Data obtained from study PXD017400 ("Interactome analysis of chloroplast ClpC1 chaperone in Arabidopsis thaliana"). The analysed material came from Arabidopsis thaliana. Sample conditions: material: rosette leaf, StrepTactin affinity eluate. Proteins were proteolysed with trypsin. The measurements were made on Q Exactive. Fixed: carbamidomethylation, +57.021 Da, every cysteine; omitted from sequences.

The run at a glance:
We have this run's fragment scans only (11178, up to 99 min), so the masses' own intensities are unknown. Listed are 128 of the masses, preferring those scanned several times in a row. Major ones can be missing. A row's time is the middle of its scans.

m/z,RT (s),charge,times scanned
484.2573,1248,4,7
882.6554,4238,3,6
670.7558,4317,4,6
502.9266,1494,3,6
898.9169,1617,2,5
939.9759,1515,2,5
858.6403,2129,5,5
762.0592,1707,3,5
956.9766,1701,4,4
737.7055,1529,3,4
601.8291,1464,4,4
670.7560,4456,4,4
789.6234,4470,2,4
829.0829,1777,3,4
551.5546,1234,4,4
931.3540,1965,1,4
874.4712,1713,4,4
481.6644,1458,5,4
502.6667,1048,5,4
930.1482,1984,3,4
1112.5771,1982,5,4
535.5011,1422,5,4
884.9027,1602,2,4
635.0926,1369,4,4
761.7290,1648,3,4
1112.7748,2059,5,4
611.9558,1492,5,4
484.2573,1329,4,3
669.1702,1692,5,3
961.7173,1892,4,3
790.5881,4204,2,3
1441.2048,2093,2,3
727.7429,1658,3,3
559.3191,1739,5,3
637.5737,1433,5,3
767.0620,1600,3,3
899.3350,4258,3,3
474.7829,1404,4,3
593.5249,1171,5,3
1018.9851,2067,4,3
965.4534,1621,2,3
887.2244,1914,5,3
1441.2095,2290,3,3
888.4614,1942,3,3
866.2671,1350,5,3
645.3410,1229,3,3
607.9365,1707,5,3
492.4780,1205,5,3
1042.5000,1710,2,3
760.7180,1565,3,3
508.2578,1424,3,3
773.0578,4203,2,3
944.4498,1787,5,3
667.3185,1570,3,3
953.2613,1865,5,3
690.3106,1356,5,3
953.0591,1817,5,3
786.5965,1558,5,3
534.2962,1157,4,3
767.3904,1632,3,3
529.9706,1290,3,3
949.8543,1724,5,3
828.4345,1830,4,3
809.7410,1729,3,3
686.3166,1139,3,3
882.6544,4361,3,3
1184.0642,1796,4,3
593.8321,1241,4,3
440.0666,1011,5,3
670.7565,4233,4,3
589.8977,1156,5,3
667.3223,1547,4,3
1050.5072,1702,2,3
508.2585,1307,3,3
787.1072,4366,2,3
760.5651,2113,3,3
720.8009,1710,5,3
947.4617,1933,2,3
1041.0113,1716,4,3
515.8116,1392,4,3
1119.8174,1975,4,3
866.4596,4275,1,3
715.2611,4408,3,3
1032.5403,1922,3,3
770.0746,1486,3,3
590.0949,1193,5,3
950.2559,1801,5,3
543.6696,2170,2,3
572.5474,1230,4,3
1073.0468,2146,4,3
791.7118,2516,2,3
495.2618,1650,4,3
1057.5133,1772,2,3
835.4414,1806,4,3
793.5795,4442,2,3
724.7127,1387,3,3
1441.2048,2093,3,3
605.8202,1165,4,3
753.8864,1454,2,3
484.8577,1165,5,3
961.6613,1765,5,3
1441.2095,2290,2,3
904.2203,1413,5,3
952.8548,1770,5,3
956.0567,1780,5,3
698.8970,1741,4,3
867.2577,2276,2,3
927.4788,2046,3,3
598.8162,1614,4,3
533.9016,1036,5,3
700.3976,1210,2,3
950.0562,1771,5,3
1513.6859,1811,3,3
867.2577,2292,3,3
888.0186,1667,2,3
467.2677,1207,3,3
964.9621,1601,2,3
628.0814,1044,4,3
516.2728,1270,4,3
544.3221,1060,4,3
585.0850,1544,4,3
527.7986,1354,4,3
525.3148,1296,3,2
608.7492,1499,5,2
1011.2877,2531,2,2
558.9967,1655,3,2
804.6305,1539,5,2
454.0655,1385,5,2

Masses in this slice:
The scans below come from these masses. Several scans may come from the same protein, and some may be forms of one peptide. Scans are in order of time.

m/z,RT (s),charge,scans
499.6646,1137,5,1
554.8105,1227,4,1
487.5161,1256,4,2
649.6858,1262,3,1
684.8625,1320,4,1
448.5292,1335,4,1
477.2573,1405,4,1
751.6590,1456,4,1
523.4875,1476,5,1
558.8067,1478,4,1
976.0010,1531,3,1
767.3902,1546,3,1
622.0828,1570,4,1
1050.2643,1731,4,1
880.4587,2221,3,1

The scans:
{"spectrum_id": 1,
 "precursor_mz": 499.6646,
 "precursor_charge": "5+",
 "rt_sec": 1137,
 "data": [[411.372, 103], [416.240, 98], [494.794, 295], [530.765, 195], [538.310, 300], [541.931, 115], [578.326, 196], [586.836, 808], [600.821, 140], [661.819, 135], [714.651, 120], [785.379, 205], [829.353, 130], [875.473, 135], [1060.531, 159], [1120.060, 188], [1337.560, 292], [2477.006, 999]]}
Call: FKERVVDEGFDPSYGARPLRR (possible, 60%)
Source protein: Chaperone protein ClpC2, chloroplastic (CLPC2, Q9SXJ7), if the peptide is right
Matched peaks: 494.794 -> y8 2+, 538.310 -> y9 2+, 586.836 -> y10 2+, 1060.531 -> b9, 530.765 -> b9 2+, 661.819 -> b11 2+, 578.326 -> y10-NH3 2+

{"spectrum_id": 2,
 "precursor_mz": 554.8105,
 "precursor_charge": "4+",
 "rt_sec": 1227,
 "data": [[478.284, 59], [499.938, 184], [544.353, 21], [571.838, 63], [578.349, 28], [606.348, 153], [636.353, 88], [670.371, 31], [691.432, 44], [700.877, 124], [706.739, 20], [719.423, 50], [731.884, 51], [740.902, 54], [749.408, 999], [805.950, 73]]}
Call: LRHAQLPEEARELEKQLR (probable, 90%)
Source protein: Chaperone protein ClpC2, chloroplastic (CLPC2, Q9SXJ7)
Matched peaks: 544.353 -> y4, 571.838 -> y9 2+, 636.353 -> y10 2+, 700.877 -> y11 2+, 749.408 -> y12 2+, 499.938 -> y12 3+, 805.950 -> y13 2+, 478.284 -> b4, 606.348 -> b5, 719.423 -> b6, 740.902 -> y12-NH3 2+, 578.349 -> a5, 691.432 -> a6

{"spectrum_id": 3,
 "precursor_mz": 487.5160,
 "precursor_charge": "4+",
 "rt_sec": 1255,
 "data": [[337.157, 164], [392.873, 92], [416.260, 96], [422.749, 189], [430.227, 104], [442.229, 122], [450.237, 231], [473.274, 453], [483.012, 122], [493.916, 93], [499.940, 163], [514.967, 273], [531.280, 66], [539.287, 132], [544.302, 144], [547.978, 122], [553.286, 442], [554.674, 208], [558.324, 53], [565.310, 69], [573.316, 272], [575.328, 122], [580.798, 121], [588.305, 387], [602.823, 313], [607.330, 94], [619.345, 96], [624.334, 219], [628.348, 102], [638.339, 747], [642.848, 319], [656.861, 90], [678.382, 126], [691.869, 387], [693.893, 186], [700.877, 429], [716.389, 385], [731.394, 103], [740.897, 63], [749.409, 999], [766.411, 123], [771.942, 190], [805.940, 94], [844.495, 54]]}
Relative to scan 2, the neutral mass is about 269.18 Da lighter. Recurring here: that scan's y11 2+, y12 2+, y12 3+ and y13 2+. Shifted by that mass: scan 2's b6 to 450.237 (b4 here).
Call: HAQLPEEARELEKQLR (likely, 80%)
Source protein: Chaperone protein ClpC2, chloroplastic (CLPC2, Q9SXJ7), if the peptide is right
Matched peaks: 416.260 -> y3, 700.877 -> y11 2+, 749.409 -> y12 2+, 499.940 -> y12 3+, 805.940 -> y13 2+, 337.157 -> b3, 450.237 -> b4, 766.411 -> b13 2+, 691.869 -> y11-H2O 2+, 740.897 -> y12-NH3 2+, 483.012 -> p-H2O 4+

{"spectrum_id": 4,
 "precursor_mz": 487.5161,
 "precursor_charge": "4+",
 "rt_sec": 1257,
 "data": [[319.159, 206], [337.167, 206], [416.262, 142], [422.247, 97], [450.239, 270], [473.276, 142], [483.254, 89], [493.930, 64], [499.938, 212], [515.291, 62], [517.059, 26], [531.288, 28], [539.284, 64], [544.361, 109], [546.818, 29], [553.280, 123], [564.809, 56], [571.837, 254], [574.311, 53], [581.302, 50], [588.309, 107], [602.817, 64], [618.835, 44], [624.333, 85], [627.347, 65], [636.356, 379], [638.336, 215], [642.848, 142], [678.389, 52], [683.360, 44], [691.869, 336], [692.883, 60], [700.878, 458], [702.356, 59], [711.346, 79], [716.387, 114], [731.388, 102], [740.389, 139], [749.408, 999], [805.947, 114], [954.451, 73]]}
Relative to scan 2, this peptide measures about 269.18 Da lighter. The peaks in common include scan 2's y4, y9 2+, y10 2+, y11 2+, y12 2+, y12 3+ and y13 2+. Moved by the same mass: that scan's b5 to 337.167 (b3 here), b6 to 450.239 (b4 here).
Call: HAQLPEEARELEKQLR (probable, 90%)
Source protein: Chaperone protein ClpC2, chloroplastic (CLPC2, Q9SXJ7)
Matched peaks: 416.262 -> y3, 544.361 -> y4, 571.837 -> y9 2+, 636.356 -> y10 2+, 700.878 -> y11 2+, 749.408 -> y12 2+, 499.938 -> y12 3+, 805.947 -> y13 2+, 337.167 -> b3, 450.239 -> b4, 702.356 -> b12 2+, 627.347 -> y10-H2O 2+, 691.869 -> y11-H2O 2+, 740.389 -> y12-H2O 2+, 483.254 -> p-NH3 4+

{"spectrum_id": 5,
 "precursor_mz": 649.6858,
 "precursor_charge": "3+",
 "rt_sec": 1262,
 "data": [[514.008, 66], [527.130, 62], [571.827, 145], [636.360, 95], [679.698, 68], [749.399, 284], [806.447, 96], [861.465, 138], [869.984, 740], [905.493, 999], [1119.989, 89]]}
Same neutral mass as scan 4, in a different charge state and at about the same time. Recurring here: that scan's y9 2+, y10 2+ and y12 2+.
Call: HAQLPEEARELEKQLR (probable, 90%)
Source protein: Chaperone protein ClpC2, chloroplastic (CLPC2, Q9SXJ7)
Matched peaks: 571.827 -> y9 2+, 636.360 -> y10 2+, 749.399 -> y12 2+, 869.984 -> y14 2+, 905.493 -> y15 2+, 861.465 -> y14-NH3 2+

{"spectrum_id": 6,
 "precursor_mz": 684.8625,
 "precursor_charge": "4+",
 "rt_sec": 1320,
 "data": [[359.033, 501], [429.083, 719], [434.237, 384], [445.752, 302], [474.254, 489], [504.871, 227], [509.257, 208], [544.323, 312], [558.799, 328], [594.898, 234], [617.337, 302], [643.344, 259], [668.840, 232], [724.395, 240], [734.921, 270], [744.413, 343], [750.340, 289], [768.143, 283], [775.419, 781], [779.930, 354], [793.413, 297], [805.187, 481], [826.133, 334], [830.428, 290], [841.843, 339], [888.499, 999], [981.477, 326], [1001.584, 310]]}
Call: SSKSTKVGDIMTEENKLITVTPETK (possible, 60%)
Source protein: CBS domain-containing protein CBSX3, mitochondrial (CBSX3, Q9LEV3), if the peptide is right
Matched peaks: 474.254 -> y4, 888.499 -> y8, 1001.584 -> y9, 830.428 -> b23 3+, 793.413 -> y14-NH3 2+

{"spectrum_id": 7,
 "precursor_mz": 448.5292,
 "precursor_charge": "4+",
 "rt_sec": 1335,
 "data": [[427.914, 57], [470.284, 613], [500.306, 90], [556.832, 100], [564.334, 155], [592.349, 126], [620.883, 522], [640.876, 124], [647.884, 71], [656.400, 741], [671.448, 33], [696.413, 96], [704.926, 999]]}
Call: AVLVPALQGRDIIARAK (probable, 90%)
Source protein: DEAD-box ATP-dependent RNA helicase 3, chloroplastic (RH3, Q8L7S8)
Matched peaks: 671.448 -> y6, 500.306 -> y9 2+, 564.334 -> y10 2+, 620.883 -> y11 2+, 656.400 -> y12 2+, 704.926 -> y13 2+, 470.284 -> y13 3+, 647.884 -> y12-NH3 2+, 696.413 -> y13-NH3 2+

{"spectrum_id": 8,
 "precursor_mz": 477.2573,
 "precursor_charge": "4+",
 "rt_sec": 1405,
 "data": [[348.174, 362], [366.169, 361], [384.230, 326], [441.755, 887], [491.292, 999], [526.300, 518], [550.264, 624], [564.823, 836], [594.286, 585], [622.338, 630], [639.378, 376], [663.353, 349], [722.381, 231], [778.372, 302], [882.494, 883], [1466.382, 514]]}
Call: SPHVELDFVDKIHEIK (probable, 90%)
Source protein: Emb1703 (AXX17_At3g56080, A0A178VIL5)
Matched peaks: 526.300 -> y4, 639.378 -> y5, 882.494 -> y7, 441.755 -> y7 2+, 491.292 -> y8 2+, 564.823 -> y9 2+, 622.338 -> y10 2+, 550.264 -> b5, 663.353 -> b6, 778.372 -> b7

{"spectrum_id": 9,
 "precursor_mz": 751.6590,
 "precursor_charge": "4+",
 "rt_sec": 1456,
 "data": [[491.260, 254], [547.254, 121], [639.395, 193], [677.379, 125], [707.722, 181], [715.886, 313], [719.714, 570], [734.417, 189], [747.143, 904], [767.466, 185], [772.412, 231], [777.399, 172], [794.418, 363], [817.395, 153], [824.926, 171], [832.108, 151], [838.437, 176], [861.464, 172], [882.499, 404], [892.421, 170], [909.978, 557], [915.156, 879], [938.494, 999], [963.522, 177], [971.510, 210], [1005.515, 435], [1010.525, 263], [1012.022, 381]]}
Call: GSEKKLELVNSPHVELDFVDKIHEIK (probable, 90%)
Source protein: Emb1703 (AXX17_At3g56080, A0A178VIL5)
Matched peaks: 639.395 -> y5, 767.466 -> y6, 882.499 -> y7, 861.464 -> y14 2+, 909.978 -> y15 2+, 1010.525 -> y17 2+, 772.412 -> b7, 938.494 -> b17 2+, 1012.022 -> b18 2+, 747.143 -> p-H2O 4+

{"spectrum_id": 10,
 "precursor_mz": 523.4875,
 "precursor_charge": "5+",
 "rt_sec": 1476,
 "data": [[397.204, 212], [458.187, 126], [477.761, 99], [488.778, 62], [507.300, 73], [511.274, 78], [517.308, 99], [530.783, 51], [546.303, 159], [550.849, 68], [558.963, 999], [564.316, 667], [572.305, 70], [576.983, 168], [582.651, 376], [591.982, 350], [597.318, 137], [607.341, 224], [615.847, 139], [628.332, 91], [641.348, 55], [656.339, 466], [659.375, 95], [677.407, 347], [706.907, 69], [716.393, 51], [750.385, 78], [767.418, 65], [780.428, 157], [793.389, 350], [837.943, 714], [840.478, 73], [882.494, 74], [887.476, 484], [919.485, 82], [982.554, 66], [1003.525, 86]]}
Call: RGEDVVHPLKVSLEDVYLGTMKK (confident, 99%)
Source protein: Chaperone protein dnaJ 3 (ATJ3, Q94AW8)
Matched peaks: 507.300 -> y4, 564.316 -> y5, 677.407 -> y6, 840.478 -> y7, 656.339 -> b6, 793.389 -> b7, 397.204 -> b7 2+, 1003.525 -> b9, 615.847 -> b11 2+, 659.375 -> b12 2+, 780.428 -> b14 2+, 837.943 -> b15 2+, 558.963 -> b15 3+, 887.476 -> b16 2+, 591.982 -> b16 3+, 546.303 -> y5-H2O, 607.341 -> b11-NH3 2+, 706.907 -> b13-H2O 2+

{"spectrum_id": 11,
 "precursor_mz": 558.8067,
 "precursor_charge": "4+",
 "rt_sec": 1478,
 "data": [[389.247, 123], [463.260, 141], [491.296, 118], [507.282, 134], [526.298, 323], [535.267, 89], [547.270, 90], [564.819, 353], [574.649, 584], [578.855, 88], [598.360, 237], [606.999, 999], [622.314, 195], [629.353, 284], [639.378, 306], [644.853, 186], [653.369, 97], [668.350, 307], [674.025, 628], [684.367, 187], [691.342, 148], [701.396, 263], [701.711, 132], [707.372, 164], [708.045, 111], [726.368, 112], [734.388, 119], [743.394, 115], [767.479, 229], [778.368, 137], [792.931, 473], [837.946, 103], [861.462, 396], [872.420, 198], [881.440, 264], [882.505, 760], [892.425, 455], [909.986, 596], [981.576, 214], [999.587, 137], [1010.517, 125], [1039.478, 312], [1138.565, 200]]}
Against scan 8, the neutral mass is about 326.20 Da heavier. Shared peaks include that scan's y4, y5, y7, y8 2+ and y9 2+.
Call: LVNSPHVELDFVDKIHEIK (confident, 99%)
Source protein: Emb1703 (AXX17_At3g56080, A0A178VIL5)
Matched peaks: 526.298 -> y4, 639.378 -> y5, 767.479 -> y6, 882.505 -> y7, 981.576 -> y8, 491.296 -> y8 2+, 564.819 -> y9 2+, 743.394 -> y12 2+, 792.931 -> y13 2+, 861.462 -> y14 2+, 574.649 -> y14 3+, 909.986 -> y15 2+, 606.999 -> y15 3+, 1010.517 -> y17 2+, 674.025 -> y17 3+, 734.388 -> y12-H2O 2+, 691.342 -> PHVELD internal

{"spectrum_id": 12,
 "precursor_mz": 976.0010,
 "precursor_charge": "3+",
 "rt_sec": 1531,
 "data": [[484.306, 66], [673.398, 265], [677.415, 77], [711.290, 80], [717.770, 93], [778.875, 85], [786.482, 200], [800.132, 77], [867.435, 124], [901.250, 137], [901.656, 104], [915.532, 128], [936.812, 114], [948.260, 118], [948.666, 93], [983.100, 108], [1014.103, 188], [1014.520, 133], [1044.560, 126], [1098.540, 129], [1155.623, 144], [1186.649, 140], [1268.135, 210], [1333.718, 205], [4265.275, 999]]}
Call: no confident match

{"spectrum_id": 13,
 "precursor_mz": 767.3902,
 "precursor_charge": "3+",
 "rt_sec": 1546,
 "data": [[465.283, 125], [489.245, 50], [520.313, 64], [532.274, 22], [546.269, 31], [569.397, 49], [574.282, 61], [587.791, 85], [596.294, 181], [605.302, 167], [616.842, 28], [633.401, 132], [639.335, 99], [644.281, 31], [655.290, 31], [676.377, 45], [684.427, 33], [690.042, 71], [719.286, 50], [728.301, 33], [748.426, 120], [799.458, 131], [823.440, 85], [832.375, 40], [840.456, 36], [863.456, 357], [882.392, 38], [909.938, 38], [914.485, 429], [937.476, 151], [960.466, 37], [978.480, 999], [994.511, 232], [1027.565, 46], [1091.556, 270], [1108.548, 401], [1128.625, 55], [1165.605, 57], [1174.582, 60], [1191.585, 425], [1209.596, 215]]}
Call: IITHPNFNGNTLDNDIM(+15.99)LIK with an M+1 precursor (probable, 90%)
Source protein: Trypsin (P00761, Sus scrofa), a common contaminant
Matched peaks: 520.313 -> y4, 633.401 -> y5, 748.426 -> y6, 489.245 -> y8 2+, 465.283 -> b4, 676.377 -> b6, 823.440 -> b7, 937.476 -> b8, 994.511 -> b9, 1108.548 -> b10, 1209.596 -> b11, 605.302 -> b11 2+, 569.397 -> y5-CH4SO, 684.427 -> y6-CH4SO, 960.466 -> y8-NH3, 1174.582 -> y10-NH3, 546.269 -> b10-NH3 2+, 1191.585 -> b11-H2O, 596.294 -> b11-H2O 2+

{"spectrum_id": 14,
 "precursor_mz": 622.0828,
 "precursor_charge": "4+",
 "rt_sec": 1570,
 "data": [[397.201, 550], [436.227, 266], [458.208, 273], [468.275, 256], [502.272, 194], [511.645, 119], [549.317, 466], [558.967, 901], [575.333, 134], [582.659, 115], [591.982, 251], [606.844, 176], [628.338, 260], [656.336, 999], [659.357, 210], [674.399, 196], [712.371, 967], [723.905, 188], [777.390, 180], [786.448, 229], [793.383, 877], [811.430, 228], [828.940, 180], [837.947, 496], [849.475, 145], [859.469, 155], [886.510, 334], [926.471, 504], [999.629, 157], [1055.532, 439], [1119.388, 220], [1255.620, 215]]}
Against scan 10, the neutral mass is about 128.10 Da lighter. Recurring here: that scan's b6, b7, b7 2+, b15 2+, b15 3+ and b16 3+. Moved by the same mass: that scan's y5 to 436.227 (y4 here), y6 to 549.317 (y5 here), y7 to 712.371 (y6 here).
Call: RGEDVVHPLKVSLEDVYLGTMK (confident, 99%)
Source protein: Chaperone protein dnaJ 3 (ATJ3, Q94AW8)
Matched peaks: 436.227 -> y4, 549.317 -> y5, 712.371 -> y6, 811.430 -> y7, 926.471 -> y8, 1255.620 -> y11, 458.208 -> b4, 656.336 -> b6, 793.383 -> b7, 397.201 -> b7 2+, 502.272 -> b9 2+, 659.357 -> b12 2+, 837.947 -> b15 2+, 558.967 -> b15 3+, 591.982 -> b16 3+, 606.844 -> b11-H2O 2+, 828.940 -> b15-H2O 2+, 628.338 -> a6

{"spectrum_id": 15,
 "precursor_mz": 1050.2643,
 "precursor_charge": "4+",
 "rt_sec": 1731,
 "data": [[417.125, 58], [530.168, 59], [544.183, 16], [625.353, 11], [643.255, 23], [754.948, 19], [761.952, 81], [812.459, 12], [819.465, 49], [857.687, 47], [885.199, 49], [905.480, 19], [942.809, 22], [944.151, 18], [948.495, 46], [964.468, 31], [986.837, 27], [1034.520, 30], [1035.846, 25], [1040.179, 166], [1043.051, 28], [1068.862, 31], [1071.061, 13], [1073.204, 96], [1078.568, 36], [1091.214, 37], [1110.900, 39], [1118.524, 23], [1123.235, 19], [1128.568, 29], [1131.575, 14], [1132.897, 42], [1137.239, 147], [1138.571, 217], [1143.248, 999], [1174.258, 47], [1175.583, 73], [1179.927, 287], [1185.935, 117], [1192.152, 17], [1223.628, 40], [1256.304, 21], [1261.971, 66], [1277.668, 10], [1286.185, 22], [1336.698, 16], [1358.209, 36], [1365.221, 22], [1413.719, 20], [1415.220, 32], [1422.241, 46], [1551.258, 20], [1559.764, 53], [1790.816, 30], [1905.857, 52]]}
Call: (+42.01)-ADGEDIQPLVCDNGTGMVKAGFAGDDAPRAVFPSIVGRPR (probable, 90%)
Source protein: Actin-7 (ACT7, P53492) (or a close relative)
Matched peaks: 761.952 -> y14 2+, 819.465 -> y15 2+, 905.480 -> y17 2+, 1043.051 -> y20 2+, 1078.568 -> y21 2+, 1192.152 -> y23 2+, 1286.185 -> y25 2+, 1336.698 -> y26 2+, 1365.221 -> y27 2+, 1422.241 -> y28 2+, 948.495 -> y28 3+, 986.837 -> y29 3+, 1559.764 -> y30 2+, 1040.179 -> y30 3+, 1073.204 -> y31 3+, 1110.900 -> y32 3+, 1143.248 -> y33 3+, 1185.935 -> y34 3+, 1223.628 -> y35 3+, 1261.971 -> y36 3+, 530.168 -> b5, 643.255 -> b6, 1277.668 -> y25-NH3 2+, 1413.719 -> y28-NH3 2+, 1551.258 -> y30-NH3 2+, 417.125 -> DGED internal

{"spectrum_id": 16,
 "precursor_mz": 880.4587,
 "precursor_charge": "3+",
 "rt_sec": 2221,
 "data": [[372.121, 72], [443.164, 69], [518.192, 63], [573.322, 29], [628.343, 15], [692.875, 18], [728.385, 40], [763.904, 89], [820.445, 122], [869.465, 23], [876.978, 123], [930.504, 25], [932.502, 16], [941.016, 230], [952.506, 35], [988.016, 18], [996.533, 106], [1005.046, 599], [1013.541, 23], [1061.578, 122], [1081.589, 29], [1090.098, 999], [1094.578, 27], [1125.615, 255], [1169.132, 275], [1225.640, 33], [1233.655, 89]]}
Call: (+42.01)-MESAGIQQLLAAEREAQQIVNAAR (confident, 99%)
Source protein: V-type proton ATPase subunit G2 (VHA-G2, O82629)
Matched peaks: 628.343 -> y11 2+, 728.385 -> y13 2+, 763.904 -> y14 2+, 820.445 -> y15 2+, 941.016 -> y17 2+, 1005.046 -> y18 2+, 1061.578 -> y19 2+, 1090.098 -> y20 2+, 1125.615 -> y21 2+, 1169.132 -> y22 2+, 1233.655 -> y23 2+, 518.192 -> b5, 932.502 -> y17-NH3 2+, 996.533 -> y18-NH3 2+, 372.121 -> b3-H2O

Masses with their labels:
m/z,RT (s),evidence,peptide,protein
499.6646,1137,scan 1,FKERVVDEGFDPSYGARPLRR (uncertain),"CLPC2, if the peptide is right"
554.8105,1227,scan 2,LRHAQLPEEARELEKQLR,CLPC2
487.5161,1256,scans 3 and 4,HAQLPEEARELEKQLR,CLPC2
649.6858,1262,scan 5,HAQLPEEARELEKQLR,CLPC2
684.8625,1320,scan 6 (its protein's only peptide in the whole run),SSKSTKVGDIMTEENKLITVTPETK (uncertain),"CBSX3, if the peptide is right (rests on one peptide)"
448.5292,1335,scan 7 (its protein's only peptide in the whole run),AVLVPALQGRDIIARAK,RH3 (rests on one peptide)
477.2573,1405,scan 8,SPHVELDFVDKIHEIK,Emb1703 (A0A178VIL5)
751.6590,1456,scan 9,GSEKKLELVNSPHVELDFVDKIHEIK,Emb1703 (A0A178VIL5)
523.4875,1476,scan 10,RGEDVVHPLKVSLEDVYLGTMKK,ATJ3
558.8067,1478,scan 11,LVNSPHVELDFVDKIHEIK,Emb1703 (A0A178VIL5)
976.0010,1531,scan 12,unassigned,-
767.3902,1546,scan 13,IITHPNFNGNTLDNDIM(+15.99)LIK with an M+1 precursor,"Trypsin (P00761) of Sus scrofa, a contaminant"
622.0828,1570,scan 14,RGEDVVHPLKVSLEDVYLGTMK,ATJ3
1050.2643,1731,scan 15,(+42.01)-ADGEDIQPLVCDNGTGMVKAGFAGDDAPRAVFPSIVGRPR,ACT7 (or a close relative)
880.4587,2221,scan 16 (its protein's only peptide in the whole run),(+42.01)-MESAGIQQLLAAEREAQQIVNAAR,VHA-G2 (rests on one peptide)

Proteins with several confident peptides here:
- Scans 2, 4 and 5: 2 peptides of Chaperone protein ClpC2, chloroplastic (CLPC2, Q9SXJ7). These scans cover residues 519-536 of its 952 residues. Scans 1 and 3 may belong here too.
- Scans 8, 9 and 11: 3 peptides of Emb1703 (AXX17_At3g56080, A0A178VIL5). These scans cover residues 327-352 of its 1123 residues.
- Scans 10 and 14: 2 peptides of Chaperone protein dnaJ 3 (ATJ3, Q94AW8). These scans cover residues 117-139 of its 420 residues.